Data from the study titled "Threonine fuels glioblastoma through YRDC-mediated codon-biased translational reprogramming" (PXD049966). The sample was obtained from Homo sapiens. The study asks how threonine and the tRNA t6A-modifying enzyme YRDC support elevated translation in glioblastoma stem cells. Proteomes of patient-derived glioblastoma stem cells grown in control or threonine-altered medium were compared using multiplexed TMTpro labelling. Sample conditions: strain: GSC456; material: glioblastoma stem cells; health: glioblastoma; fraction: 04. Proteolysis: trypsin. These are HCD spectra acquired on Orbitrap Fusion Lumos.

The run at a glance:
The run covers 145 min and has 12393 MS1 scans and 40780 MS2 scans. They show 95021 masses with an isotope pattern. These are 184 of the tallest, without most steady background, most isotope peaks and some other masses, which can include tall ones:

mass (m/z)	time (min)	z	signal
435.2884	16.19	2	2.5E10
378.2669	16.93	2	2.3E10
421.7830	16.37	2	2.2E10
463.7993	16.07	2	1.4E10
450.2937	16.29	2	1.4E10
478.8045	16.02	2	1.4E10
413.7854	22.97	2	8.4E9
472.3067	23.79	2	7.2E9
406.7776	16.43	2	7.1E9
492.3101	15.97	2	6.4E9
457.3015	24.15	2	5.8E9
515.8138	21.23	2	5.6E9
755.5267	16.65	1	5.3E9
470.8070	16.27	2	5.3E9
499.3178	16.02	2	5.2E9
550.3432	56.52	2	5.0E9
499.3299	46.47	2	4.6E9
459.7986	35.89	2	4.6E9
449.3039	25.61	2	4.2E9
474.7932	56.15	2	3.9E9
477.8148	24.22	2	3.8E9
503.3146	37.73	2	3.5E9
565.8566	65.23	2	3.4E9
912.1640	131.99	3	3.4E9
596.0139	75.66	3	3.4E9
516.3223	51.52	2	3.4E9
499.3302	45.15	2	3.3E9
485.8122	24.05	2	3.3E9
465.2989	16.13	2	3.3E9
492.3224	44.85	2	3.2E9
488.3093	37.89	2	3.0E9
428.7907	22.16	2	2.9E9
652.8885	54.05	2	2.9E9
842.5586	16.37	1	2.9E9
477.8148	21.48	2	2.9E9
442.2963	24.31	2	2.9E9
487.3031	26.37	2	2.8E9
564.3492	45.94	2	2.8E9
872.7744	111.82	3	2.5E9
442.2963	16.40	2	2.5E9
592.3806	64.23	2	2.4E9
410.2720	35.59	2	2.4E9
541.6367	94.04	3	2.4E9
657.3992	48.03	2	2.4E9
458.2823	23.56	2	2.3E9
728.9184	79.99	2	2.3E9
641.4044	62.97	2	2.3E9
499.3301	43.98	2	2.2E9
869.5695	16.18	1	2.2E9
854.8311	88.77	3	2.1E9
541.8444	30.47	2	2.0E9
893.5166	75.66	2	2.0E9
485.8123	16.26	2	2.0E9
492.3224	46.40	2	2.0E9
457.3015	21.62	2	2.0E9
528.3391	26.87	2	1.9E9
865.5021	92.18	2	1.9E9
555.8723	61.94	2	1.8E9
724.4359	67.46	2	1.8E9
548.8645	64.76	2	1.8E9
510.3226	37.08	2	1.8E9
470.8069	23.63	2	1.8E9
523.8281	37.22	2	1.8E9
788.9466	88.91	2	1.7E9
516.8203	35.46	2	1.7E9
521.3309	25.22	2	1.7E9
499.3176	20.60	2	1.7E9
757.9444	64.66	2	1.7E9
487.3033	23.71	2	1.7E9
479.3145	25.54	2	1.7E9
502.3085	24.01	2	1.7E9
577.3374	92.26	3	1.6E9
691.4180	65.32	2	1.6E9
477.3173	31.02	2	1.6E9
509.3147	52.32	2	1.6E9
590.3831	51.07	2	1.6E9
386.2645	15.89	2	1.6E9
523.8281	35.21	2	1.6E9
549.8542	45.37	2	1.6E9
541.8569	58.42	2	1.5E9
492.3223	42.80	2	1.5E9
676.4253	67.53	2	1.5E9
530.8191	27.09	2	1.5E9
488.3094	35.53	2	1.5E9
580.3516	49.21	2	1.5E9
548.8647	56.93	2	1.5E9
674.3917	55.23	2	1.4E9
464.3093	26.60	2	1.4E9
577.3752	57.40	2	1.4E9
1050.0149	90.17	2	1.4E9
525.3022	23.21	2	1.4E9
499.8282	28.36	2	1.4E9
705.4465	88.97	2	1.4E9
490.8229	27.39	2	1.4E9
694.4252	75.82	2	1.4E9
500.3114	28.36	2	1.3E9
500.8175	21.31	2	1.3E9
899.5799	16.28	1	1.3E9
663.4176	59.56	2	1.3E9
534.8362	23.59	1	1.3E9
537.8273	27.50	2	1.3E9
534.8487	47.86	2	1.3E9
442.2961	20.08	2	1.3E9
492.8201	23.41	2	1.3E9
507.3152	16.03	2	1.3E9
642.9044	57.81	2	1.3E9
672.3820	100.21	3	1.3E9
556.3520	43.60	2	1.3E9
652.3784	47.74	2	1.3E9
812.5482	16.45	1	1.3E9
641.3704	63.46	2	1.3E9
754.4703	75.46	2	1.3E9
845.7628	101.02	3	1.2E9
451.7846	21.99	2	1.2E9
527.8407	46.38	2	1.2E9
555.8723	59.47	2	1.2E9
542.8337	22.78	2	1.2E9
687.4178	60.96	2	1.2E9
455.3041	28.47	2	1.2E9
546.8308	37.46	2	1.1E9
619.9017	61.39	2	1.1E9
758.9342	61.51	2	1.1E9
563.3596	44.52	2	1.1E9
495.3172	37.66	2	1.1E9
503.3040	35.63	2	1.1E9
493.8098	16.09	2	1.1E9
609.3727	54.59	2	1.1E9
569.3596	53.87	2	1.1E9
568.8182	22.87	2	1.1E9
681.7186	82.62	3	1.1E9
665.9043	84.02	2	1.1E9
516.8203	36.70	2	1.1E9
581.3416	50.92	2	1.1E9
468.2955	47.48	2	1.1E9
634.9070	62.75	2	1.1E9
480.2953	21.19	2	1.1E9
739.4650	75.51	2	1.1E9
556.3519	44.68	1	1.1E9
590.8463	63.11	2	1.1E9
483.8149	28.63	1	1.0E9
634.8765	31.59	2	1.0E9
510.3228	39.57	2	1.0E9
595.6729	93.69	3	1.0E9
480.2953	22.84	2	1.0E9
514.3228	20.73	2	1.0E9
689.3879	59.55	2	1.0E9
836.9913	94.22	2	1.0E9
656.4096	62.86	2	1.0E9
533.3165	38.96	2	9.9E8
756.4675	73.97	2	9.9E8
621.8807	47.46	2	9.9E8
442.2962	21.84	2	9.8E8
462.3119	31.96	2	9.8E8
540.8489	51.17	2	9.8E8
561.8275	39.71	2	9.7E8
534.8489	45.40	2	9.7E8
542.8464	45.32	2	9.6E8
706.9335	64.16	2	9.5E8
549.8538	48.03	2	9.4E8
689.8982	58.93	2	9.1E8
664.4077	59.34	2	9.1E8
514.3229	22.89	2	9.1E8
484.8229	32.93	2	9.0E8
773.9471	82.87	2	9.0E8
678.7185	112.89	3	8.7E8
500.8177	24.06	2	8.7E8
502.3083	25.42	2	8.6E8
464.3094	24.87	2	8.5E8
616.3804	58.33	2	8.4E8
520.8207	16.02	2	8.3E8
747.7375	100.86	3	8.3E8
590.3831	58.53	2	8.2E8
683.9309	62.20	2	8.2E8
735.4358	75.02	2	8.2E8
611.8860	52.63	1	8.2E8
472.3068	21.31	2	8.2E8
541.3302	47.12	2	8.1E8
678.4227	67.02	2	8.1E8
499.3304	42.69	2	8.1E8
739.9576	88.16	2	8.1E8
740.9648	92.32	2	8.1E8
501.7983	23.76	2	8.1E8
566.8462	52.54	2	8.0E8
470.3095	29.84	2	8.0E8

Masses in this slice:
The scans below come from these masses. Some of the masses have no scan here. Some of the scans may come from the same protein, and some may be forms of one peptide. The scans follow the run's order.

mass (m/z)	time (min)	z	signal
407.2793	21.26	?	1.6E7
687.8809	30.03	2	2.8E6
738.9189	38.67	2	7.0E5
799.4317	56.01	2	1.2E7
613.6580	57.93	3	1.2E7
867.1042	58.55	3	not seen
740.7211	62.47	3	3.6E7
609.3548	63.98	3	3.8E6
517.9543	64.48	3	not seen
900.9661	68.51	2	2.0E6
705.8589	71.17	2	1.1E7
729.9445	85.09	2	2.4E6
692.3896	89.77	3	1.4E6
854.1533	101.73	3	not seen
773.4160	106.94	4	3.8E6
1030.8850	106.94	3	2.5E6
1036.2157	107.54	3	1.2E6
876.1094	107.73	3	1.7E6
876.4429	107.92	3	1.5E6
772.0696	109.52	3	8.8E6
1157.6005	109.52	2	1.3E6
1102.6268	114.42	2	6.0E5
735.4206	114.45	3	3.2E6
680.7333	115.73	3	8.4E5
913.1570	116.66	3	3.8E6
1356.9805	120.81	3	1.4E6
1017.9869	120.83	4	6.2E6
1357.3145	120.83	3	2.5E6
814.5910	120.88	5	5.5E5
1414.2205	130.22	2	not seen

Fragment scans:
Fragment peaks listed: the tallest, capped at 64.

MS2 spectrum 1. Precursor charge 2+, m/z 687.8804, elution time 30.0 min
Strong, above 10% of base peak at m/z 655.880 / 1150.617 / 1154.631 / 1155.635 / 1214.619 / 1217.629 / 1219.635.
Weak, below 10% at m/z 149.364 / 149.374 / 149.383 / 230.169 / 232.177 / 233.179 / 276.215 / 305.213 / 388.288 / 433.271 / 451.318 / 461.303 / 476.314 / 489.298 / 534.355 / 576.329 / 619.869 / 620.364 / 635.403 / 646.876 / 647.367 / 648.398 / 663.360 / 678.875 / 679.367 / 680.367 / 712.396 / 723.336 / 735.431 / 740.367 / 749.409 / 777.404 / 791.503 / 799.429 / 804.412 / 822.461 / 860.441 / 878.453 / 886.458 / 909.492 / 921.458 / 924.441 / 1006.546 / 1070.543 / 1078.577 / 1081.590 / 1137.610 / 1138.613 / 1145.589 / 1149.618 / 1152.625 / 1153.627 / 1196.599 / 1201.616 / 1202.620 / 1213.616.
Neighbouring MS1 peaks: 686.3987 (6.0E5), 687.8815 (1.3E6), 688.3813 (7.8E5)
Best hit: [TMTpro]-PSSSNM[Oxidation]K[TMTpro]
How sure: 0.70
Source protein: Kinesin light chain 4 (KLC4, Q9NSK0), if the peptide is right
Fragment ions: 305.213 -> cleaved tag | 451.318 -> y1 | 461.303 -> a2 | 489.298 -> b2 | 534.355 -> y2-CH4SO | 576.329 -> b3 | 648.398 -> y3-CH4SO | 655.880 -> prec-CH4SO++ | 663.360 -> b4 | 678.875 -> prec-H2O++ | 679.367 -> prec-NH3++ | 712.396 -> y3 | 735.431 -> y4-CH4SO | 749.409 -> a5 | 777.404 -> b5 | 799.429 -> y4 | 822.461 -> y5-CH4SO | 860.441 -> b6-CH4SO | 886.458 -> y5 | 909.492 -> y6-CH4SO | 924.441 -> b6

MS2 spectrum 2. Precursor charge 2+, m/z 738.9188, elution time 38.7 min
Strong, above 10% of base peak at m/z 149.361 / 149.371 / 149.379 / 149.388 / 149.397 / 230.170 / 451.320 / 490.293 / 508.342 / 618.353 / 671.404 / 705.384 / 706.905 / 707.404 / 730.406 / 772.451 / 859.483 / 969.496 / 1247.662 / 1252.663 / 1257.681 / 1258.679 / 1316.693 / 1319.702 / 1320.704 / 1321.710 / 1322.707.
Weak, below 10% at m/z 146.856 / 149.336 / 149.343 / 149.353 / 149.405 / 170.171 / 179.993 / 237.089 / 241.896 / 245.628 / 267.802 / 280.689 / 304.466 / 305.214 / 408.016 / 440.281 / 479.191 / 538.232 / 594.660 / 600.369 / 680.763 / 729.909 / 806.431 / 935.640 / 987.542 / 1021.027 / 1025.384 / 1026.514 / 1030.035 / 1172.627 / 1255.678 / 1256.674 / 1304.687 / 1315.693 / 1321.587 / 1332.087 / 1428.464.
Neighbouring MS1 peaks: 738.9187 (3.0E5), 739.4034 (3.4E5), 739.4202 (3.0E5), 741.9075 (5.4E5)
Best hit: [TMTpro]-GQQSTYGK[TMTpro]
How sure: 0.99
Source protein: Heterogeneous nuclear ribonucleoprotein D-like (HNRNPDL, O14979)
Fragment ions: 305.214 -> cleaved tag | 451.320 -> y1 | 490.293 -> b2 | 508.342 -> y2 | 618.353 -> b3 | 671.404 -> y3 | 705.384 -> b4 | 729.909 -> prec-H2O++ | 730.406 -> prec-NH3++ | 772.451 -> y4 | 806.431 -> b5 | 859.483 -> y5 | 969.496 -> b6 | 987.542 -> y6 | 1026.514 -> b7

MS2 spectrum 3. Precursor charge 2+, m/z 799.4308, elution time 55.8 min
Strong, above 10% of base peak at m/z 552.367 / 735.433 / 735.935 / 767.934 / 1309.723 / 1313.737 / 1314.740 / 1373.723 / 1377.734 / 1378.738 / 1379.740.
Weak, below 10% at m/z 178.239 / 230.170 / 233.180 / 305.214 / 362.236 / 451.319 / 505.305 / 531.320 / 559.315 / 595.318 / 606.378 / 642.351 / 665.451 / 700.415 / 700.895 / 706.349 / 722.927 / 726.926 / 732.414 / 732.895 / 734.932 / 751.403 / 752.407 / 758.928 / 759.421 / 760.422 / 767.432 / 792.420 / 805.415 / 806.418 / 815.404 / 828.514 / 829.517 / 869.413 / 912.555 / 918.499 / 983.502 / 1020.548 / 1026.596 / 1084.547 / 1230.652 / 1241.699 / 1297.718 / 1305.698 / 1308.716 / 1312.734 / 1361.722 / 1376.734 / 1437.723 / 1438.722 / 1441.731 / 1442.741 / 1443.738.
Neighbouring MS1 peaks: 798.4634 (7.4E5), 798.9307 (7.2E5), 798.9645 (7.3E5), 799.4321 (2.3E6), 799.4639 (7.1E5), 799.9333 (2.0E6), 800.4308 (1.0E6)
Best hit: [TMTpro]-GM[Oxidation]NM[Oxidation]YLTK[TMTpro]
How sure: 0.90
Source protein: Puromycin-sensitive aminopeptidase (NPEPPS, P55786) (or a close relative)
Fragment ions: 305.214 -> cleaved tag | 362.236 -> b1 | 451.319 -> y1 | 552.367 -> y2 | 559.315 -> b3-CH4SO | 595.318 -> a3 | 665.451 -> y3 | 706.349 -> b4-CH4SO | 767.432 -> prec-CH4SO++ | 828.514 -> y4 | 869.413 -> b5-CH4SO

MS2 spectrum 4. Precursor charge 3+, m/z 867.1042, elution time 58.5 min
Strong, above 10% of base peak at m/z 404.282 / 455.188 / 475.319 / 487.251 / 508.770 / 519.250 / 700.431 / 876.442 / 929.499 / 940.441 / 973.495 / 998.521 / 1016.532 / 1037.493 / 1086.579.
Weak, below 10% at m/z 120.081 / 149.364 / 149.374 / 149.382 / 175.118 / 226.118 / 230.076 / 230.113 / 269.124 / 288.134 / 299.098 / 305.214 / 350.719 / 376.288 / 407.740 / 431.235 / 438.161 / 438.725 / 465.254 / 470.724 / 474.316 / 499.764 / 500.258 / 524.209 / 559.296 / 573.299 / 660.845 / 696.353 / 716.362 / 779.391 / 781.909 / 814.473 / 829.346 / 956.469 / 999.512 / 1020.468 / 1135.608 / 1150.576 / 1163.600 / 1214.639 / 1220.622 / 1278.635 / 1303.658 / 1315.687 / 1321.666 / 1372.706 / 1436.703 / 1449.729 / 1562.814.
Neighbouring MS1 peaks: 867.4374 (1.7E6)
Best hit: [TMTpro]-VAPQNDSFGTQLPPM[Oxidation]HQQQR
How sure: 0.99
Source protein: a variant or close relative of Far upstream element-binding protein 1 (FUBP1, Q96AE4)
Fragment ions: 120.081 -> immonium F | 175.118 -> y1 | 226.118 -> internal PQ | 230.076 -> internal ND | 230.113 -> internal TQ | 305.214 -> cleaved tag | 376.288 -> a1 | 404.282 -> b1 | 431.235 -> y3 | 438.725 -> y7-CH4SO++ | 455.188 -> internal PQND | 470.724 -> y7++ | 475.319 -> b2 | 487.251 -> y8-CH4SO++ | 519.250 -> y8++ | 559.296 -> y4 | 696.353 -> y5 | 700.431 -> b4 | 779.391 -> y6-CH4SO | 814.473 -> b5 | 876.442 -> y7-CH4SO | 929.499 -> b6 | 940.441 -> y7 | 973.495 -> y8-CH4SO | 998.521 -> b7-H2O | 999.512 -> b7-NH3 | 1016.532 -> b7 | 1020.468 -> y8-NH3 | 1037.493 -> y8 | 1086.579 -> y9-CH4SO | 1135.608 -> a8 | 1150.576 -> y9 | 1163.600 -> b8 | 1214.639 -> y10-CH4SO | 1220.622 -> b9 | 1278.635 -> y10 | 1303.658 -> b10-H2O | 1315.687 -> y11-CH4SO | 1321.666 -> b10 | 1372.706 -> y12-CH4SO | 1436.703 -> y12 | 1449.729 -> b11 | 1562.814 -> b12

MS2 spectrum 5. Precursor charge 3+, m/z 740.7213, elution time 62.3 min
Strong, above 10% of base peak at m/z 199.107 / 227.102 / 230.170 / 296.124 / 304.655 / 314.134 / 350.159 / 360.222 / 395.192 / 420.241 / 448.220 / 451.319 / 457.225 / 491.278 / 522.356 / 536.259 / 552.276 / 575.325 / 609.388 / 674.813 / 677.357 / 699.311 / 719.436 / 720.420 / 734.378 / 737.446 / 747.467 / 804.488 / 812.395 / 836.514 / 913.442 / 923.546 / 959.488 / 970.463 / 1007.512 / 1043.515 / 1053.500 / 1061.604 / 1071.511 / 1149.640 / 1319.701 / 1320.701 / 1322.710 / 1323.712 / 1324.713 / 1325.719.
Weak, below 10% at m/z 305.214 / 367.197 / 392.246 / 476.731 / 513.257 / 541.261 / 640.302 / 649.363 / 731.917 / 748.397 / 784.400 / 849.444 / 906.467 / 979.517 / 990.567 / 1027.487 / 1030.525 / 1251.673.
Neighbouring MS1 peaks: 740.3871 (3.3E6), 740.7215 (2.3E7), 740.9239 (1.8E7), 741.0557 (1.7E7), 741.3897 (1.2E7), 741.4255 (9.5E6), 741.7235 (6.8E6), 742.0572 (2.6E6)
Best hit: [TMTpro]-SC[Carbamidomethyl]M[Oxidation]LTGTPESVQSAK[TMTpro]
How sure: 0.99
Source protein: Far upstream element-binding protein 1 (FUBP1, Q96AE4)
Fragment ions: 199.107 -> internal TP | 227.102 -> internal PE | 296.124 -> internal PES-H2O | 305.214 -> cleaved tag | 314.134 -> internal PES | 360.222 -> y4-H2O++ | 392.246 -> b1 | 451.319 -> y1 | 522.356 -> y2 | 541.261 -> internal PESVQ | 552.276 -> b2 | 575.325 -> y8++ | 609.388 -> y3 | 699.311 -> b3 | 719.436 -> y4-H2O | 720.420 -> y4-NH3 | 737.446 -> y4 | 748.397 -> b4-CH4SO | 784.400 -> a4 | 812.395 -> b4 | 836.514 -> y5 | 849.444 -> b5-CH4SO | 906.467 -> b6-CH4SO | 913.442 -> b5 | 923.546 -> y6 | 970.463 -> b6 | 1007.512 -> b7-CH4SO | 1043.515 -> a7 | 1053.500 -> b7-H2O | 1071.511 -> b7 | 1149.640 -> y8

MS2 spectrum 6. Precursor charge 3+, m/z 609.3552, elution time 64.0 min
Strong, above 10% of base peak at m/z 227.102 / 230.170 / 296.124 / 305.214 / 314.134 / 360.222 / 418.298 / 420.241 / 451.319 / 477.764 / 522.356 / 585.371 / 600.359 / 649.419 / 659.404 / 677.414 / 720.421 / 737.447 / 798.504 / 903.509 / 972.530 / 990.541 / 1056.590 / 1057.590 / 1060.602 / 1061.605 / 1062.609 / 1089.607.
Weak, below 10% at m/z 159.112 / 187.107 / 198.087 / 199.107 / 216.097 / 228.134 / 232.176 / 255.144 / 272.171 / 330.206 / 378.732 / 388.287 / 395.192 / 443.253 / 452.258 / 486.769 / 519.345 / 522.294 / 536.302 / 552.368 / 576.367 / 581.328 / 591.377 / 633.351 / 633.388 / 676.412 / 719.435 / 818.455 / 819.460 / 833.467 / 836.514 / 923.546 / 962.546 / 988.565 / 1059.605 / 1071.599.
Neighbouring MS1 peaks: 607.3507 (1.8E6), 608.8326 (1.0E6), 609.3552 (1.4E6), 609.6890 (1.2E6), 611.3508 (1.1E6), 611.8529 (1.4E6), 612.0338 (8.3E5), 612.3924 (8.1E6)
Against scan 5, the neutral mass is about 394.10 Da lighter. Shared peaks include scan 5's y1, y2, y4, y5 and y6. Moved by the same mass: scan 5's b4 to 418.298 (b1 here), b5 to 519.345 (b2 here), b6 to 576.367 (b3 here), b7 to 677.414 (b4 here).
Best hit: [TMTpro]-LTGTPESVQSAK[TMTpro]
How sure: 0.99
Source protein: Far upstream element-binding protein 1 (FUBP1, Q96AE4)
Fragment ions: 159.112 -> internal SV-CO | 187.107 -> internal SV | 198.087 -> internal QS-H2O | 199.107 -> internal TP | 216.097 -> internal QS | 227.102 -> internal PE | 228.134 -> internal VQ | 296.124 -> internal PES-H2O | 305.214 -> cleaved tag | 314.134 -> internal PES | 360.222 -> y4-H2O++ | 418.298 -> b1 | 451.319 -> y1 | 519.345 -> b2 | 522.356 -> y2 | 576.367 -> b3 | 591.377 -> y3-H2O | 649.419 -> a4 | 659.404 -> b4-H2O | 677.414 -> b4 | 719.435 -> y4-H2O | 720.421 -> y4-NH3 | 737.447 -> y4 | 836.514 -> y5 | 903.509 -> b6 | 923.546 -> y6 | 962.546 -> a7 | 972.530 -> b7-H2O | 990.541 -> b7 | 1071.599 -> b8-H2O | 1089.607 -> b8

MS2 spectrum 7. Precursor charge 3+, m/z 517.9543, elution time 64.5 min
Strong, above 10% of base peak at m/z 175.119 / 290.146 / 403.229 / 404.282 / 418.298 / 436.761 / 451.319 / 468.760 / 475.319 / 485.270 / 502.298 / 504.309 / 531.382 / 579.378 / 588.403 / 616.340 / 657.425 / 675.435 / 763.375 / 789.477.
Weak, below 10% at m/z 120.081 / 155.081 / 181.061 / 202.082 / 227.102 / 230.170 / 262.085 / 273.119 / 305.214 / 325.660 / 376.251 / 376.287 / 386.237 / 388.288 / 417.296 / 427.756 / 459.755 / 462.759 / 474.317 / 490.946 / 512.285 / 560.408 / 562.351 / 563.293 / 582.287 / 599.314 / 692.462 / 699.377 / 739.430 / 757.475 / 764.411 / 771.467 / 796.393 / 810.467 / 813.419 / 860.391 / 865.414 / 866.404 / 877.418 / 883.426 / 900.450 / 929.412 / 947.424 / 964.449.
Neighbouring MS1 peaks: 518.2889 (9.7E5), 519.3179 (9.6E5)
Best hit: [TMTpro]-VALSNM[Oxidation]NVIDR
How sure: 0.99
Source protein: Puromycin-sensitive aminopeptidase (NPEPPS, P55786) (or a close relative)
Fragment ions: 175.119 -> y1 | 202.082 -> internal SN | 262.085 -> internal NM[Oxidation] | 273.119 -> y2-NH3 | 290.146 -> y2 | 305.214 -> cleaved tag | 376.287 -> a1 | 403.229 -> y3 | 404.282 -> b1 | 475.319 -> b2 | 485.270 -> y4-NH3 | 502.298 -> y4 | 560.408 -> a3 | 588.403 -> b3 | 599.314 -> y5-NH3 | 616.340 -> y5 | 657.425 -> b4-H2O | 675.435 -> b4 | 699.377 -> y6-CH4SO | 763.375 -> y6 | 771.467 -> b5-H2O | 789.477 -> b5 | 813.419 -> y7-CH4SO | 860.391 -> y7-NH3 | 877.418 -> y7 | 900.450 -> y8-CH4SO | 947.424 -> y8-NH3 | 964.449 -> y8

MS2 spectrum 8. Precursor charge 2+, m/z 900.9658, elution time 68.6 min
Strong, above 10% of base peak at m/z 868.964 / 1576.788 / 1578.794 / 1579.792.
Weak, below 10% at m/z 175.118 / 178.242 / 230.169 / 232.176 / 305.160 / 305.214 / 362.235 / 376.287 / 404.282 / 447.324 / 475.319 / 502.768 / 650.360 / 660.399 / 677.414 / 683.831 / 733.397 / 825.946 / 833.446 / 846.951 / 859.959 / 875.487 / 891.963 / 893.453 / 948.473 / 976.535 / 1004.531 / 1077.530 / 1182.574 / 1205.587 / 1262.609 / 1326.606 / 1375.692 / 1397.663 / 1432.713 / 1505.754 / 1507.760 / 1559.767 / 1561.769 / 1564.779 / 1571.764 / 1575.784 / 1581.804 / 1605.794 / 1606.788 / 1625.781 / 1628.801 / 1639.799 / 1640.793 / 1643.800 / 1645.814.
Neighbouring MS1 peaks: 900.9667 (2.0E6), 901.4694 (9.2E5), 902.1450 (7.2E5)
Best hit: [TMTpro]-GIGQSQEM[Oxidation]NTLFR
How sure: 0.90
Source protein: La-related protein 1 (LARP1, Q6PKG0) (or a close relative)
Fragment ions: 175.118 -> y1 | 305.160 -> y2-NH3 | 305.214 -> cleaved tag | 362.235 -> b1 | 447.324 -> a2 | 475.319 -> b2 | 650.360 -> y5 | 660.399 -> b4 | 733.397 -> y6-CH4SO | 868.964 -> prec-CH4SO++ | 875.487 -> b6 | 891.963 -> prec-H2O++ | 976.535 -> a7 | 1004.531 -> b7 | 1077.530 -> y9-CH4SO | 1205.587 -> y10-CH4SO | 1262.609 -> y11-CH4SO | 1326.606 -> y11 | 1375.692 -> y12-CH4SO

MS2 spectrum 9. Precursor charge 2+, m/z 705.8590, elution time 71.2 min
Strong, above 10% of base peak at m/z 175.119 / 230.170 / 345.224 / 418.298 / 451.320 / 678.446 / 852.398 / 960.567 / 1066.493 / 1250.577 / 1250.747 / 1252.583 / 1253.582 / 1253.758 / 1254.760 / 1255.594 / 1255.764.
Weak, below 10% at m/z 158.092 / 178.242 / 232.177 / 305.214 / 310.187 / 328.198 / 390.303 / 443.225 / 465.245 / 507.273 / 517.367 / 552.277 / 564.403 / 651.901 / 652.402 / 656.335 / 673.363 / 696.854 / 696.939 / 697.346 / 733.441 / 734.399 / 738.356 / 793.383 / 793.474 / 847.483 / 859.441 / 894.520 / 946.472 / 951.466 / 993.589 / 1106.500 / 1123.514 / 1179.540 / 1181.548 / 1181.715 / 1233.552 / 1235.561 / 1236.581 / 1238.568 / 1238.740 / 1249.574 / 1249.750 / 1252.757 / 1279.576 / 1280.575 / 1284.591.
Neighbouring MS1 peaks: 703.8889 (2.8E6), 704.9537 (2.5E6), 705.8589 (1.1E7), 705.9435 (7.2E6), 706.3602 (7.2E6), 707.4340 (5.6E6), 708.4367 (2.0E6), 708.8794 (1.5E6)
Best hit: [TMTpro]-C[Carbamidomethyl]SWNVDGLR
How sure: 0.99
Source protein: DNA repair nuclease/redox regulator APEX1 (APEX1, P27695)
Fragment ions: 158.092 -> y1-NH3 | 175.119 -> y1 | 305.214 -> cleaved tag | 328.198 -> y3-NH3 | 345.224 -> y3 | 443.225 -> y4-NH3 | 465.245 -> b1 | 552.277 -> b2 | 656.335 -> y6-NH3 | 673.363 -> y6 | 696.854 -> prec-H2O++ | 697.346 -> prec-NH3++ | 738.356 -> b3 | 852.398 -> b4 | 859.441 -> y7 | 946.472 -> y8 | 951.466 -> b5 | 1066.493 -> b6 | 1123.514 -> b7

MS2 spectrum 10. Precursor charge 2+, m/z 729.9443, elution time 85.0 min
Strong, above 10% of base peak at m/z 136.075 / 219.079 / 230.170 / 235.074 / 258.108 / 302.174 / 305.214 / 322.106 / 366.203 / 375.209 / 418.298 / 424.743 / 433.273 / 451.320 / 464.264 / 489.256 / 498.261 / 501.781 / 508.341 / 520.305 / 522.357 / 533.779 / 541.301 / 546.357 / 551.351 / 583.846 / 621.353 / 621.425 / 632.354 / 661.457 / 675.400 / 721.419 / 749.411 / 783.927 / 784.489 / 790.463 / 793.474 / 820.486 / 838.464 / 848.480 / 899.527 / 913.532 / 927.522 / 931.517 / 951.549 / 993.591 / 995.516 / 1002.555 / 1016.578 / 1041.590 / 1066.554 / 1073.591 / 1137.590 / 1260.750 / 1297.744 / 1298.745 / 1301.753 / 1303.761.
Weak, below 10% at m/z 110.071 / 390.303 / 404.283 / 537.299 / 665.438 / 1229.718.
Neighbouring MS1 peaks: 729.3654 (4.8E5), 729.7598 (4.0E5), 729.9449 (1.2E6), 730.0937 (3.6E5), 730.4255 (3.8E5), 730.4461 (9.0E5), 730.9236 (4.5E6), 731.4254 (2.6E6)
Best hit: [TMTpro]-LQEYLGK[TMTpro]
How sure: 0.99
Source protein: La-related protein 1 (LARP1, Q6PKG0)
Fragment ions: 136.075 -> immonium Y | 305.214 -> cleaved tag | 390.303 -> a1 | 418.298 -> b1 | 451.320 -> y1 | 508.341 -> y2 | 546.357 -> b2 | 621.425 -> y3 | 675.400 -> b3 | 784.489 -> y4 | 838.464 -> b4 | 913.532 -> y5 | 951.549 -> b5 | 1041.590 -> y6

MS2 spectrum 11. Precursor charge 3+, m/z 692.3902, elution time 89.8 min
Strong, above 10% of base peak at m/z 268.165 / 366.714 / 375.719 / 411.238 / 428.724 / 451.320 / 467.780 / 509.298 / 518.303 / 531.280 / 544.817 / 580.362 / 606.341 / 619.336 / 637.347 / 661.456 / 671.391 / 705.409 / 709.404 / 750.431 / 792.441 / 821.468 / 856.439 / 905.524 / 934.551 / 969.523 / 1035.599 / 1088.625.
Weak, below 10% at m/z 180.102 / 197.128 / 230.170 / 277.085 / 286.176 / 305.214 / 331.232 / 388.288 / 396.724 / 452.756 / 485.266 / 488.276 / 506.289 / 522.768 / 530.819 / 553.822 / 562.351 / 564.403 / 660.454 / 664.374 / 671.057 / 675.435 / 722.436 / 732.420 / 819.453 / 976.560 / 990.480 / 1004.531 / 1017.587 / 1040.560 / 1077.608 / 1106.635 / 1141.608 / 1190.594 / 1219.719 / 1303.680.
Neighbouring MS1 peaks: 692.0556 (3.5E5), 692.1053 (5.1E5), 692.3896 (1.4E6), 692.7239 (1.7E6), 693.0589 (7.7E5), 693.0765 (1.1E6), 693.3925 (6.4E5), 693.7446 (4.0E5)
Best hit: [TMTpro]-GTSSIAITALM[Oxidation]EEK[TMTpro]
How sure: 0.99
Source protein: E3 ubiquitin-protein ligase RBBP6 (RBBP6, Q7Z6E9)
Fragment ions: 268.165 -> internal AIT-H2O | 277.085 -> internal M[Oxidation]E | 286.176 -> internal AIT | 305.214 -> cleaved tag | 396.724 -> y4-CH4SO++ | 428.724 -> y4++ | 451.320 -> y1 | 485.266 -> y5++ | 562.351 -> y2-H2O | 580.362 -> y2 | 619.336 -> b4-H2O | 637.347 -> b4 | 671.057 -> prec-CH4SO+++ | 671.391 -> prec-CH4SO+++ M+1 | 709.404 -> y3 | 722.436 -> a5 | 732.420 -> b5-H2O | 750.431 -> b5 | 792.441 -> y4-CH4SO | 821.468 -> b6 | 856.439 -> y4 | 905.524 -> y5-CH4SO | 934.551 -> b7 | 969.523 -> y5 | 976.560 -> y6-CH4SO | 1017.587 -> b8-H2O | 1035.599 -> b8 | 1040.560 -> y6 | 1077.608 -> y7-CH4SO | 1088.625 -> b9-H2O | 1106.635 -> b9 | 1141.608 -> y7 | 1219.719 -> b10

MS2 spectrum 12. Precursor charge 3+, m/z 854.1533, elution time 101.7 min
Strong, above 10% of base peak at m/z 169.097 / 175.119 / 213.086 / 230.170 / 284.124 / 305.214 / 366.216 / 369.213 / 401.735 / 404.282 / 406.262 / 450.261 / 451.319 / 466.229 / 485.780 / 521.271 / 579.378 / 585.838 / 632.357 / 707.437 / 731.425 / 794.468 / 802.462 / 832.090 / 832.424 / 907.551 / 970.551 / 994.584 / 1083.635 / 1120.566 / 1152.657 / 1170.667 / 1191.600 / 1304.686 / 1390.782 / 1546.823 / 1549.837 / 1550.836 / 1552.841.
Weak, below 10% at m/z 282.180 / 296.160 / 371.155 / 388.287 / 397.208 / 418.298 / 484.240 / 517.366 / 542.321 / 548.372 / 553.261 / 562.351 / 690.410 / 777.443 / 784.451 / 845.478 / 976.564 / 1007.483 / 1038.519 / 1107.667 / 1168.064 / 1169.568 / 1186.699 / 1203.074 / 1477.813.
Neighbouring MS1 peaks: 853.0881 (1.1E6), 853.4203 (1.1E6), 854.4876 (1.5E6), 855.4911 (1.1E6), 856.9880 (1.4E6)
Best hit: [TMTpro]-TPEVAPALSPDALSISQQK[TMTpro]
How sure: 0.99
Source protein: Transport and Golgi organization protein 6 homolog (TANGO6, Q9C0B7)
Fragment ions: 169.097 -> internal AP | 213.086 -> internal PD | 282.180 -> internal PAL | 284.124 -> internal PDA | 305.214 -> cleaved tag | 369.213 -> internal PALS | 371.155 -> internal SPDA | 397.208 -> internal PEVA | 406.262 -> b1 | 451.319 -> y1 | 484.240 -> internal PDALS | 562.351 -> y2-NH3 | 579.378 -> y2 | 632.357 -> b3 | 690.410 -> y3-NH3 | 707.437 -> y3 | 731.425 -> b4 | 777.443 -> y4-NH3 | 784.451 -> b5-H2O | 794.468 -> y4 | 802.462 -> b5 | 907.551 -> y5 | 970.551 -> b7 | 976.564 -> y6-H2O | 994.584 -> y6 | 1083.635 -> b8 | 1107.667 -> y7 | 1152.657 -> b9-H2O | 1170.667 -> b9 | 1390.782 -> y10 | 1477.813 -> y11

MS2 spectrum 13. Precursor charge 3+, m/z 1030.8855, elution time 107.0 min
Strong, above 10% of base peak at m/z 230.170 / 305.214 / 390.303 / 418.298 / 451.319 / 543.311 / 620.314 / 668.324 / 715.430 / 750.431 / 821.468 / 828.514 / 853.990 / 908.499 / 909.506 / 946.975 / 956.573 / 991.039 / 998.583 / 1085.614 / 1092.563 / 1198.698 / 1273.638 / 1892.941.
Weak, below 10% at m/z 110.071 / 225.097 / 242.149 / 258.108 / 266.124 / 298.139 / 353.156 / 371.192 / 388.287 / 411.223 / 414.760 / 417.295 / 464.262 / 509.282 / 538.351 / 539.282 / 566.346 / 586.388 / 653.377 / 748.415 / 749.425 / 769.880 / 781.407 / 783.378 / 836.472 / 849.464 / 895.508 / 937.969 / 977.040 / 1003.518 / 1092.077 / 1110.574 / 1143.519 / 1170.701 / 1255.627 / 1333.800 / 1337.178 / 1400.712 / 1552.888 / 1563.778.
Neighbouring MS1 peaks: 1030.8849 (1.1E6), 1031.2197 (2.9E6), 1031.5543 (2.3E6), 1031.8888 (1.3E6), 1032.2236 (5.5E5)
Best hit: [TMTpro]-LPAELQELPGLSHQYW[Oxidation]SAPSDK[TMTpro]
How sure: 0.90
Source protein: DNA repair nuclease/redox regulator APEX1 (APEX1, P27695)
Fragment ions: 110.071 -> immonium H | 225.097 -> internal SH | 242.149 -> internal LQ | 258.108 -> internal QE | 266.124 -> internal HQ | 298.139 -> internal PAE | 305.214 -> cleaved tag | 353.156 -> internal SHQ | 371.192 -> internal ELQ | 390.303 -> a1 | 411.223 -> internal PAEL | 418.298 -> b1 | 451.319 -> y1 | 539.282 -> internal PAELQ | 566.346 -> y2 | 586.388 -> b3 | 620.314 -> internal PGLSHQ | 653.377 -> y3 | 668.324 -> internal PAELQE | 715.430 -> b4 | 750.431 -> y4 | 769.880 -> y10++ | 821.468 -> y5 | 828.514 -> b5 | 836.472 -> b13-H2O++ | 908.499 -> y6 | 909.506 -> b14++ | 937.969 -> y14-H2O++ | 946.975 -> y14++ | 956.573 -> b6 | 991.039 -> b15++ | 1003.518 -> y15++ | 1085.614 -> b7 | 1092.077 -> b16++ | 1092.563 -> y7-H2O | 1110.574 -> y7 | 1170.701 -> a8 | 1198.698 -> b8 | 1255.627 -> y8-H2O | 1273.638 -> y8 | 1337.178 -> y21++ | 1552.888 -> b12 | 1892.941 -> y14

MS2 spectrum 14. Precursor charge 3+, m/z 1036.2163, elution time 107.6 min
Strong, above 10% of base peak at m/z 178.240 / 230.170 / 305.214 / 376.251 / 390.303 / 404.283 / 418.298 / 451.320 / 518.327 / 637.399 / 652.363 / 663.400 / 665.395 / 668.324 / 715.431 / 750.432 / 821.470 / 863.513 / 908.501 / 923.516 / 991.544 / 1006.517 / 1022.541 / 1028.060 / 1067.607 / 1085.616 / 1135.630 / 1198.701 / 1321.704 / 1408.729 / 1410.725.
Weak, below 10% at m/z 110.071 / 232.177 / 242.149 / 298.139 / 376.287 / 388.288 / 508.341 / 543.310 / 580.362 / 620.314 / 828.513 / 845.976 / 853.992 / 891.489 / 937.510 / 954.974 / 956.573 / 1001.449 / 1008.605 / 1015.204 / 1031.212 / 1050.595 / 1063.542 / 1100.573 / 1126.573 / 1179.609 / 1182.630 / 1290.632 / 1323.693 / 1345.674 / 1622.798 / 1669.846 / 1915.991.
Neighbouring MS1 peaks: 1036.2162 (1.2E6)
Relative to scan 13, this peptide measures about 15.99 Da heavier. Shared peaks include scan 13's b5, b6, b7, b8, y1, y4, y5 and y6. Shifted by that mass, divided by the ion's charge: scan 13's y7 to 1126.573, y14++ to 954.974.
Best hit: [TMTpro]-LPAELQELPGLSHQYW[Dioxidation]SAPSDK[TMTpro]
How sure: 0.90
Source protein: DNA repair nuclease/redox regulator APEX1 (APEX1, P27695)
Fragment ions: 110.071 -> immonium H | 242.149 -> internal LQ | 298.139 -> internal PAE | 305.214 -> cleaved tag | 390.303 -> a1 | 418.298 -> b1 | 451.320 -> y1 | 620.314 -> internal PGLSHQ | 668.324 -> internal PAELQE | 715.431 -> b4 | 750.432 -> y4 | 821.470 -> y5 | 828.513 -> b5 | 908.501 -> y6 | 954.974 -> y14++ | 956.573 -> b6 | 1067.607 -> b7-H2O | 1085.616 -> b7 | 1126.573 -> y7 | 1198.701 -> b8

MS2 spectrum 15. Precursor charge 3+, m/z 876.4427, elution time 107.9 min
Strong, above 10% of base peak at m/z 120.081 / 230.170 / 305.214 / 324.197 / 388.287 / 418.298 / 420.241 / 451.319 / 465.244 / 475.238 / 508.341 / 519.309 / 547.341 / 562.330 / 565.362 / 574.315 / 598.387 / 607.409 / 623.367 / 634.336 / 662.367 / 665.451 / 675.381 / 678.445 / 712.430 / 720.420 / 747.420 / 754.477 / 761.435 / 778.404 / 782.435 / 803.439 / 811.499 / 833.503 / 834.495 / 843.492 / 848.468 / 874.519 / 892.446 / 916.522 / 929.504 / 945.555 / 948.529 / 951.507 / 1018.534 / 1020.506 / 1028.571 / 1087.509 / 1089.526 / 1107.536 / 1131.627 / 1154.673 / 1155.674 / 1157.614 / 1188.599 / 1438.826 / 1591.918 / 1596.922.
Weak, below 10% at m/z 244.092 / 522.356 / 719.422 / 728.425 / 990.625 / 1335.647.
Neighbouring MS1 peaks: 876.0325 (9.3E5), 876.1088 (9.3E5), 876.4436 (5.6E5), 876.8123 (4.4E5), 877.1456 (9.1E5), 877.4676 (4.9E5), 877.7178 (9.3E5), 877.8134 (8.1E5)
Best hit: [TMTpro]-WASENGASVEGFEM[Oxidation]VNFK[TMTpro] at M+1
How sure: 0.99
Source protein: Actin-histidine N-methyltransferase (SETD3, Q86TU7)
Fragment ions: 120.081 -> immonium F | 305.214 -> cleaved tag | 451.319 -> y1 | 562.330 -> b2 | 598.387 -> y2 | 712.430 -> y3 | 778.404 -> b4 | 811.499 -> y4 | 892.446 -> b5 | 1020.506 -> b7 | 1089.526 -> b8-H2O | 1107.536 -> b8 | 1188.599 -> b9-H2O | 1335.647 -> b10

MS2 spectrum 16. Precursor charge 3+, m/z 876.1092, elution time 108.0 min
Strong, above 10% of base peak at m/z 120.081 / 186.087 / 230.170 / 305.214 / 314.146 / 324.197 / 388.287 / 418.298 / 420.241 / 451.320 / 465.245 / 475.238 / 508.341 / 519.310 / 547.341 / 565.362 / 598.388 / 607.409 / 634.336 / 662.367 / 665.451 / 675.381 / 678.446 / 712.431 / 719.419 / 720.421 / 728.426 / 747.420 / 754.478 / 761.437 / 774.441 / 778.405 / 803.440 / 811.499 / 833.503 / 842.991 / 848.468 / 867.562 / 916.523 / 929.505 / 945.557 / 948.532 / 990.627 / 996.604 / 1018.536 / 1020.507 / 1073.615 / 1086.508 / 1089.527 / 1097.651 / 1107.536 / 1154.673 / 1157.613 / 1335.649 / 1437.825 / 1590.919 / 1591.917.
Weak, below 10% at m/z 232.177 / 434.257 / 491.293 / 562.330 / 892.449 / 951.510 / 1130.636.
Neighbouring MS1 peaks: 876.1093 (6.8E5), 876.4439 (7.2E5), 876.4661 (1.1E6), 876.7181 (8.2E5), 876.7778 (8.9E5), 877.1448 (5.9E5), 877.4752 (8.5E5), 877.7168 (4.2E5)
Best hit: [TMTpro]-WASENGASVEGFEM[Oxidation]VNFK[TMTpro]
How sure: 0.99
Source protein: Actin-histidine N-methyltransferase (SETD3, Q86TU7)
Fragment ions: 120.081 -> immonium F | 305.214 -> cleaved tag | 451.320 -> y1 | 491.293 -> b1 | 562.330 -> b2 | 598.388 -> y2 | 712.431 -> y3 | 778.405 -> b4 | 811.499 -> y4 | 892.449 -> b5 | 1020.507 -> b7 | 1089.527 -> b8-H2O | 1107.536 -> b8 | 1335.649 -> b10

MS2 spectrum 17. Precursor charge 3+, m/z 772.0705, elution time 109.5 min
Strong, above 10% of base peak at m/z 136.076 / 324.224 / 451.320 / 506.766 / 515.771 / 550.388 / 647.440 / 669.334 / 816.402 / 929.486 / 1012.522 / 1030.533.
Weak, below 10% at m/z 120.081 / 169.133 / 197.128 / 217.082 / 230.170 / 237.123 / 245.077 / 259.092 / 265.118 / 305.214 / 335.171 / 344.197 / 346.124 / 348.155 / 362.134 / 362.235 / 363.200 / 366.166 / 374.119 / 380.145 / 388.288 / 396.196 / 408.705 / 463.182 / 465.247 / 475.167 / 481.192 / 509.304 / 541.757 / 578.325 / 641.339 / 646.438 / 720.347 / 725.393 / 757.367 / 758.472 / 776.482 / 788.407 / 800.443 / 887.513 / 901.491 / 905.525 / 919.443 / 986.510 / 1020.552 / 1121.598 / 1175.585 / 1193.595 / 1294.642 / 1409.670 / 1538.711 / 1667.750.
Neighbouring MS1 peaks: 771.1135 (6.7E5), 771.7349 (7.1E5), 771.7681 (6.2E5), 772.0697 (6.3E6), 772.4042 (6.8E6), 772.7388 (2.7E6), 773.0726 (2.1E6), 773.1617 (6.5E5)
Best hit: [TMTpro]-GFC[Carbamidomethyl]FITYTDEEPVK[TMTpro]
How sure: 0.99
Source protein: Heterogeneous nuclear ribonucleoprotein D-like (HNRNPDL, O14979)
Fragment ions: 120.081 -> immonium F | 136.076 -> immonium Y | 169.133 -> internal PV-CO | 197.128 -> internal PV | 217.082 -> internal TD | 237.123 -> internal TY-CO | 245.077 -> internal DE | 259.092 -> internal EE | 265.118 -> internal TY | 305.214 -> cleaved tag | 324.224 -> y3++ | 346.124 -> internal TDE | 348.155 -> internal TYT-H2O | 362.134 -> internal YTD-H2O | 362.235 -> b1 | 366.166 -> internal TYT | 374.119 -> internal DEE | 380.145 -> internal YTD | 451.320 -> y1 | 475.167 -> internal TDEE | 481.192 -> internal TYTD | 509.304 -> b2 | 550.388 -> y2 | 641.339 -> a3 | 647.440 -> y3 | 669.334 -> b3 | 758.472 -> y4-H2O | 776.482 -> y4 | 788.407 -> a4 | 816.402 -> b4 | 887.513 -> y5-H2O | 901.491 -> a5 | 905.525 -> y5 | 929.486 -> b5 | 1012.522 -> b6-H2O | 1020.552 -> y6 | 1030.533 -> b6 | 1121.598 -> y7 | 1175.585 -> b7-H2O | 1193.595 -> b7 | 1294.642 -> b8 | 1409.670 -> b9 | 1538.711 -> b10 | 1667.750 -> b11

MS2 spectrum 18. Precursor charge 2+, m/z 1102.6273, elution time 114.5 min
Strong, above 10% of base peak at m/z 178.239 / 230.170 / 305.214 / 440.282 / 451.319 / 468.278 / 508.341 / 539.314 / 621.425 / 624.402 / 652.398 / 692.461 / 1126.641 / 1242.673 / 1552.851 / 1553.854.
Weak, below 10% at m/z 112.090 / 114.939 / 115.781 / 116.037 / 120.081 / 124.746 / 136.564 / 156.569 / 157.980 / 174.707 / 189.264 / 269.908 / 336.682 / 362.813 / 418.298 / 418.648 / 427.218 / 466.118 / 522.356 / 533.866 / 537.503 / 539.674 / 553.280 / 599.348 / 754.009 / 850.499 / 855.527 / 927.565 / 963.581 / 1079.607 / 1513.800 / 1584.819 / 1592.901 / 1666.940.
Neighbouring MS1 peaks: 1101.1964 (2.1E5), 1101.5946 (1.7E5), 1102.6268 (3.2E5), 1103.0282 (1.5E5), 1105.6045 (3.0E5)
Best hit: [TMTpro]-YAIPTIDAEAYAIGK[TMTpro]
How sure: 0.99
Source protein: E3 ubiquitin-protein ligase RBBP6 (RBBP6, Q7Z6E9)
Fragment ions: 305.214 -> cleaved tag | 427.218 -> internal PTID | 440.282 -> a1 | 451.319 -> y1 | 468.278 -> b1 | 508.341 -> y2 | 539.314 -> b2 | 621.425 -> y3 | 624.402 -> a3 | 652.398 -> b3 | 692.461 -> y4 | 850.499 -> b5 | 855.527 -> y5 | 963.581 -> b6 | 1126.641 -> y8 | 1552.851 -> y12

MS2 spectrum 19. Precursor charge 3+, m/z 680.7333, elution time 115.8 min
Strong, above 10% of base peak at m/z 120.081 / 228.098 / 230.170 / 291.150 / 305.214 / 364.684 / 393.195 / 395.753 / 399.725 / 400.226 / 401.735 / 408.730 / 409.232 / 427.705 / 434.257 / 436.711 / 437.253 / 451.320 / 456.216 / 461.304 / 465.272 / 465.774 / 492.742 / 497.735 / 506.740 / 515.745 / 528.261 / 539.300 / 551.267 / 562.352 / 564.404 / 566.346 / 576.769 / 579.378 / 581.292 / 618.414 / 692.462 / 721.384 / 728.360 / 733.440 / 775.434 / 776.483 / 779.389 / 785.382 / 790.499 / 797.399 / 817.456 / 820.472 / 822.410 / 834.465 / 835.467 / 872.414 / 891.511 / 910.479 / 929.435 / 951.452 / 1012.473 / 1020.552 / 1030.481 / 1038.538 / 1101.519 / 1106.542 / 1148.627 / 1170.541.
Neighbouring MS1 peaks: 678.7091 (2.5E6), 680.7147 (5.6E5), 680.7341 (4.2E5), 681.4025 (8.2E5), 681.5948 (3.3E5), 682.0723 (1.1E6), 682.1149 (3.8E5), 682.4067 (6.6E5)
Best hit: [TMTpro]-EFESLQVLPEIK[TMTpro]
How sure: 0.99
Source protein: Chromodomain-helicase-DNA-binding protein 6 (CHD6, Q8TD26)
Fragment ions: 120.081 -> immonium F | 305.214 -> cleaved tag | 395.753 -> y4++ | 434.257 -> b1 | 451.320 -> y1 | 564.404 -> y2 | 779.389 -> b4-H2O | 790.499 -> y4 | 797.399 -> b4 | 910.479 -> b5 | 1038.538 -> b6

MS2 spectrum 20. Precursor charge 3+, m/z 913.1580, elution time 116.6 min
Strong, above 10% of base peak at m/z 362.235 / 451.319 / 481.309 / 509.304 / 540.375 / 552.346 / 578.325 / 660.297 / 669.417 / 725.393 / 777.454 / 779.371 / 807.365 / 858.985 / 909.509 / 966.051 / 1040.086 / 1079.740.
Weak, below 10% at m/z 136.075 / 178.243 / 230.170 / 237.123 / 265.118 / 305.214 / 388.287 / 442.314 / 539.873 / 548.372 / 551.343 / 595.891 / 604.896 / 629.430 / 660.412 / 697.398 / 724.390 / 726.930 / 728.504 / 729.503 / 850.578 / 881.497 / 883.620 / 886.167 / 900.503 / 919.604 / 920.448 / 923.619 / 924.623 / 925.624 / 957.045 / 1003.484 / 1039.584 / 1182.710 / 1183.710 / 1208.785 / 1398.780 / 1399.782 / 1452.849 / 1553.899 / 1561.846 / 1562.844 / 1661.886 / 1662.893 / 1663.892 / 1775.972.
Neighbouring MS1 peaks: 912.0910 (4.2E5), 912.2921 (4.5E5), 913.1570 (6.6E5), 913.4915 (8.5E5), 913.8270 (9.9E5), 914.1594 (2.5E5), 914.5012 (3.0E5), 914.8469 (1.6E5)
Relative to scan 17, the neutral mass is about 423.26 Da heavier. The peaks in common include that scan's b1, b2 and y1.
Best hit: [TMTpro]-GFC[Trioxidation]FITYTDEEPVK[TMTpro]K[TMTpro]
How sure: 0.90
Source protein: Heterogeneous nuclear ribonucleoprotein D-like (HNRNPDL, O14979)
Fragment ions: 136.075 -> immonium Y | 237.123 -> internal TY-CO | 265.118 -> internal TY | 305.214 -> cleaved tag | 362.235 -> b1 | 442.314 -> y2++ | 451.319 -> y1 | 481.309 -> a2 | 509.304 -> b2 | 540.375 -> y4++ | 595.891 -> y5-H2O++ | 604.896 -> y5++ | 629.430 -> internal PVK[TMTpro] | 660.297 -> b3 | 660.412 -> y6-H2O++ | 669.417 -> y6++ | 726.930 -> y7++ | 777.454 -> y8++ | 779.371 -> a4 | 807.365 -> b4 | 858.985 -> y9++ | 883.620 -> y2 | 900.503 -> y10-H2O++ | 909.509 -> y10++ | 920.448 -> b5 | 957.045 -> y11-H2O++ | 966.051 -> y11++ | 1003.484 -> b6-H2O | 1039.584 -> y12++ | 1040.086 -> y12++ M+1 | 1079.740 -> y4 | 1208.785 -> y5 | 1452.849 -> y7 | 1553.899 -> y8

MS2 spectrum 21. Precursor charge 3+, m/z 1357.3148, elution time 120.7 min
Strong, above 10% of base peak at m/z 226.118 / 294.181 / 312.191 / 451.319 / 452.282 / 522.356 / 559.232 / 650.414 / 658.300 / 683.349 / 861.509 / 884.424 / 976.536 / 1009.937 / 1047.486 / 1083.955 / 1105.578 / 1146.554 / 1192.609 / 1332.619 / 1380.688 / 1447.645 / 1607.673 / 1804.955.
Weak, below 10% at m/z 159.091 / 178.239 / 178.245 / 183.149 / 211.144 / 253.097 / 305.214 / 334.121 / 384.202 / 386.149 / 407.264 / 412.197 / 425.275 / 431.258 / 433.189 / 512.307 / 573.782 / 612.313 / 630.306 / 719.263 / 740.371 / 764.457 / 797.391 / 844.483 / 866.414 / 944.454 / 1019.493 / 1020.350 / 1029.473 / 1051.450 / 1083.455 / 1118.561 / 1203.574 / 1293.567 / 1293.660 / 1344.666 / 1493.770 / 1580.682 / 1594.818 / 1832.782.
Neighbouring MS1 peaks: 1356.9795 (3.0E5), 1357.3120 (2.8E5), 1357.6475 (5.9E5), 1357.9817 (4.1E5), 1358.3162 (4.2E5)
Best hit: [TMTpro]-FC[Carbamidomethyl]AGGSYVGEDC[Carbamidomethyl]PQWM[Oxidation]VPITISTSEDPNQAK[TMTpro] at M+1
How sure: 0.95
Source protein: Puromycin-sensitive aminopeptidase (NPEPPS, P55786)
Fragment ions: 159.091 -> immonium W | 183.149 -> internal PI-CO | 211.144 -> internal PI | 226.118 -> internal PQ | 294.181 -> internal PIT-H2O | 305.214 -> cleaved tag | 312.191 -> internal PIT | 334.121 -> internal WM[Oxidation] | 386.149 -> internal C[Carbamidomethyl]PQ | 412.197 -> internal PQW | 425.275 -> internal PITI | 431.258 -> y5++ | 433.189 -> internal WM[Oxidation]V | 451.319 -> y1 | 452.282 -> b1 | 512.307 -> internal PITIS | 522.356 -> y2 | 559.232 -> internal PQWM[Oxidation] | 612.313 -> b2 | 650.414 -> y3 | 658.300 -> internal PQWM[Oxidation]V | 683.349 -> b3 | 740.371 -> b4 | 764.457 -> y4 | 797.391 -> b5 | 844.483 -> y5-NH3 | 861.509 -> y5 | 866.414 -> b6-H2O | 884.424 -> b6 | 976.536 -> y6 | 1019.493 -> a7 | 1029.473 -> b7-H2O | 1047.486 -> b7 | 1105.578 -> y7 | 1118.561 -> a8 | 1146.554 -> b8 | 1192.609 -> y8 | 1203.574 -> b9 | 1293.660 -> y9 | 1332.619 -> b10 | 1380.688 -> y10 | 1447.645 -> b11 | 1493.770 -> y11 | 1594.818 -> y12 | 1607.673 -> b12 | 1804.955 -> y14 | 1832.782 -> b14

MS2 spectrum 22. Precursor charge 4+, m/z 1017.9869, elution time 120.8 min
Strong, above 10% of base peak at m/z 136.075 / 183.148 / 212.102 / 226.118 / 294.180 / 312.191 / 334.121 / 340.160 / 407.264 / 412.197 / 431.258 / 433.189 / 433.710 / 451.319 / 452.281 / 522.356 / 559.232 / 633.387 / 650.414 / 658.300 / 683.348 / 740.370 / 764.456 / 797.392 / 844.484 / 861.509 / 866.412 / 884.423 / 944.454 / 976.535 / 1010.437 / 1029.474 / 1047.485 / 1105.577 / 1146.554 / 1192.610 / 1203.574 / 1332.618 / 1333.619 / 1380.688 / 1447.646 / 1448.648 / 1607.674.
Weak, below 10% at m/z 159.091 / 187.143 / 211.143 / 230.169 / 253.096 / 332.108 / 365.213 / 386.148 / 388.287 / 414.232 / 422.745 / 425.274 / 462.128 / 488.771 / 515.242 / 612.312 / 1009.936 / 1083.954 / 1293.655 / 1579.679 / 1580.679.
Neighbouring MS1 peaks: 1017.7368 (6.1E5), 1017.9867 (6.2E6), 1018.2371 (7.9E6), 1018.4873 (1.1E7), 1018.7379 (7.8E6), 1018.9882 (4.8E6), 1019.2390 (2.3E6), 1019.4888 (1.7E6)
Best hit: [TMTpro]-FC[Carbamidomethyl]AGGSYVGEDC[Carbamidomethyl]PQWM[Oxidation]VPITISTSEDPNQAK[TMTpro]
How sure: 0.99
Source protein: Puromycin-sensitive aminopeptidase (NPEPPS, P55786)
Fragment ions: 136.075 -> immonium Y | 159.091 -> immonium W | 183.148 -> internal PI-CO | 211.143 -> internal PI | 212.102 -> internal PN | 226.118 -> internal PQ | 294.180 -> internal PIT-H2O | 312.191 -> internal PIT | 332.108 -> internal SED | 334.121 -> internal WM[Oxidation] | 340.160 -> internal PNQ | 386.148 -> internal C[Carbamidomethyl]PQ | 412.197 -> internal PQW | 422.745 -> y5-NH3++ | 425.274 -> internal PITI | 431.258 -> y5++ | 433.189 -> internal WM[Oxidation]V | 451.319 -> y1 | 452.281 -> b1 | 462.128 -> internal GEDC[Carbamidomethyl] | 488.771 -> y6++ | 522.356 -> y2 | 559.232 -> internal PQWM[Oxidation] | 612.312 -> b2 | 633.387 -> y3-NH3 | 650.414 -> y3 | 658.300 -> internal PQWM[Oxidation]V | 683.348 -> b3 | 740.370 -> b4 | 764.456 -> y4 | 797.392 -> b5 | 844.484 -> y5-NH3 | 861.509 -> y5 | 866.412 -> b6-H2O | 884.423 -> b6 | 976.535 -> y6 | 1029.474 -> b7-H2O | 1047.485 -> b7 | 1105.577 -> y7 | 1146.554 -> b8 | 1192.610 -> y8 | 1203.574 -> b9 | 1293.655 -> y9 | 1332.618 -> b10 | 1333.619 -> b10 M+1 | 1380.688 -> y10 | 1447.646 -> b11 | 1448.648 -> b11 M+1 | 1579.679 -> a12 | 1580.679 -> a12 M+1 | 1607.674 -> b12

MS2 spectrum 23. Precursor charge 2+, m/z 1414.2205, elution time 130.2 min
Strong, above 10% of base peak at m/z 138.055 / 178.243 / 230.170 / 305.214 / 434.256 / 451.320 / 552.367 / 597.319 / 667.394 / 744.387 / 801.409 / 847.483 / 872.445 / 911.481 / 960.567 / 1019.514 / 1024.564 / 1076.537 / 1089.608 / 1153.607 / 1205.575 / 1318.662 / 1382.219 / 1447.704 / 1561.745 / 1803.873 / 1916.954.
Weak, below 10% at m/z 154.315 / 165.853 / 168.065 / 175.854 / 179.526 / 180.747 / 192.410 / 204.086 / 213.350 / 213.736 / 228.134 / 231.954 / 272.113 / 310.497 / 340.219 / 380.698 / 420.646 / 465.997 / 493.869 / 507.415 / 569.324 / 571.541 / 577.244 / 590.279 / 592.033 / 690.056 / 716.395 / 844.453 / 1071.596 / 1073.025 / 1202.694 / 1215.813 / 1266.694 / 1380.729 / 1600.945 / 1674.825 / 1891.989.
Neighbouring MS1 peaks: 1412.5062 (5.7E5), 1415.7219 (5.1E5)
Best hit: [TMTpro]-EYFGAFGEIENIELPM[Oxidation]DTK[TMTpro]
How sure: 0.99
Source protein: Heterogeneous nuclear ribonucleoprotein D-like (HNRNPDL, O14979)
Fragment ions: 228.134 -> internal NI | 305.214 -> cleaved tag | 434.256 -> b1 | 451.320 -> y1 | 552.367 -> y2 | 569.324 -> a2 | 597.319 -> b2 | 667.394 -> y3 | 716.395 -> a3 | 744.387 -> b3 | 801.409 -> b4 | 844.453 -> a5 | 847.483 -> y5-CH4SO | 872.445 -> b5 | 911.481 -> y5 | 960.567 -> y6-CH4SO | 1019.514 -> b6 | 1024.564 -> y6 | 1076.537 -> b7 | 1089.608 -> y7-CH4SO | 1153.607 -> y7 | 1202.694 -> y8-CH4SO | 1205.575 -> b8 | 1266.694 -> y8 | 1318.662 -> b9 | 1380.729 -> y9 | 1382.219 -> prec-CH4SO++ | 1447.704 -> b10 | 1561.745 -> b11 | 1674.825 -> b12 | 1803.873 -> b13 | 1891.989 -> y14-CH4SO | 1916.954 -> b14

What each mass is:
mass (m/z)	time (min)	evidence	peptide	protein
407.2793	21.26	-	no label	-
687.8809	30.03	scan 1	[TMTpro]-PSSSNM[Oxidation]K[TMTpro] (uncertain)	KLC4, if the peptide is right
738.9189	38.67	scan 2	[TMTpro]-GQQSTYGK[TMTpro]	HNRNPDL
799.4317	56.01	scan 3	[TMTpro]-GM[Oxidation]NM[Oxidation]YLTK[TMTpro]	NPEPPS (or a close relative)
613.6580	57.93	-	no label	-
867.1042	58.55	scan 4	[TMTpro]-VAPQNDSFGTQLPPM[Oxidation]HQQQR	a variant or close relative of FUBP1
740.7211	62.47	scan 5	[TMTpro]-SC[Carbamidomethyl]M[Oxidation]LTGTPESVQSAK[TMTpro]	FUBP1
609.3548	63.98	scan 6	[TMTpro]-LTGTPESVQSAK[TMTpro]	FUBP1
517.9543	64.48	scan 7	[TMTpro]-VALSNM[Oxidation]NVIDR	NPEPPS (or a close relative)
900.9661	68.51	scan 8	[TMTpro]-GIGQSQEM[Oxidation]NTLFR	LARP1 (or a close relative)
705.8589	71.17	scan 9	[TMTpro]-C[Carbamidomethyl]SWNVDGLR	APEX1
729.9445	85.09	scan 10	[TMTpro]-LQEYLGK[TMTpro]	LARP1
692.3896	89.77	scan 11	[TMTpro]-GTSSIAITALM[Oxidation]EEK[TMTpro]	RBBP6
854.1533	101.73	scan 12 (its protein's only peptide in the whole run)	[TMTpro]-TPEVAPALSPDALSISQQK[TMTpro]	TANGO6 (rests on one peptide)
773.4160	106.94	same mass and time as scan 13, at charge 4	[TMTpro]-LPAELQELPGLSHQYW[Oxidation]SAPSDK[TMTpro]	APEX1
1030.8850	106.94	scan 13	[TMTpro]-LPAELQELPGLSHQYW[Oxidation]SAPSDK[TMTpro]	APEX1
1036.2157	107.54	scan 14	[TMTpro]-LPAELQELPGLSHQYW[Dioxidation]SAPSDK[TMTpro]	APEX1
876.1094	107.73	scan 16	[TMTpro]-WASENGASVEGFEM[Oxidation]VNFK[TMTpro]	SETD3
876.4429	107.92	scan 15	[TMTpro]-WASENGASVEGFEM[Oxidation]VNFK[TMTpro] at M+1	SETD3
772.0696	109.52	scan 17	[TMTpro]-GFC[Carbamidomethyl]FITYTDEEPVK[TMTpro]	HNRNPDL
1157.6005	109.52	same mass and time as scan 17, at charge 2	[TMTpro]-GFC[Carbamidomethyl]FITYTDEEPVK[TMTpro]	HNRNPDL
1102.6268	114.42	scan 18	[TMTpro]-YAIPTIDAEAYAIGK[TMTpro]	RBBP6
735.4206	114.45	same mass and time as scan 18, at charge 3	[TMTpro]-YAIPTIDAEAYAIGK[TMTpro]	RBBP6
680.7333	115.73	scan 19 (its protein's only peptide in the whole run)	[TMTpro]-EFESLQVLPEIK[TMTpro]	CHD6 (rests on one peptide)
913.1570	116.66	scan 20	[TMTpro]-GFC[Trioxidation]FITYTDEEPVK[TMTpro]K[TMTpro]	HNRNPDL
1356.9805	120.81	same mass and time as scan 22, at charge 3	[TMTpro]-FC[Carbamidomethyl]AGGSYVGEDC[Carbamidomethyl]PQWM[Oxidation]VPITISTSEDPNQAK[TMTpro]	NPEPPS
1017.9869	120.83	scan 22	[TMTpro]-FC[Carbamidomethyl]AGGSYVGEDC[Carbamidomethyl]PQWM[Oxidation]VPITISTSEDPNQAK[TMTpro]	NPEPPS
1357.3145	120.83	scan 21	[TMTpro]-FC[Carbamidomethyl]AGGSYVGEDC[Carbamidomethyl]PQWM[Oxidation]VPITISTSEDPNQAK[TMTpro] at M+1	NPEPPS
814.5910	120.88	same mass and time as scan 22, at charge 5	[TMTpro]-FC[Carbamidomethyl]AGGSYVGEDC[Carbamidomethyl]PQWM[Oxidation]VPITISTSEDPNQAK[TMTpro]	NPEPPS
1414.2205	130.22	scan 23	[TMTpro]-EYFGAFGEIENIELPM[Oxidation]DTK[TMTpro]	HNRNPDL

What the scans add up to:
- Scans 2, 17, 20 and 23: 4 peptides of Heterogeneous nuclear ribonucleoprotein D-like (HNRNPDL, O14979). These scans cover residues 251-269, 275-289 and 398-405 of its 420 residues.
- Scans 3, 7, 21 and 22: 3 peptides of Puromycin-sensitive aminopeptidase (NPEPPS, P55786). These scans cover residues 211-221, 460-467 and 526-556 of its 919 residues. 2 of the peptides could also come from a close relative.
- Scans 4, 5 and 6: 3 peptides of Far upstream element-binding protein 1 (FUBP1, Q96AE4) or of its close relatives.
- Scans 8 and 10: 2 peptides of La-related protein 1 (LARP1, Q6PKG0). These scans cover residues 905-917 and 1011-1017 of its 1096 residues. 1 of the peptides could also come from a close relative.
- Scans 9, 13 and 14: 2 peptides of DNA repair nuclease/redox regulator APEX1 (APEX1, P27695). These scans cover residues 65-73 and 104-125 of its 318 residues.
- Scans 11 and 18: 2 peptides of E3 ubiquitin-protein ligase RBBP6 (RBBP6, Q7Z6E9). These scans cover residues 218-232 and 449-462 of its 1792 residues.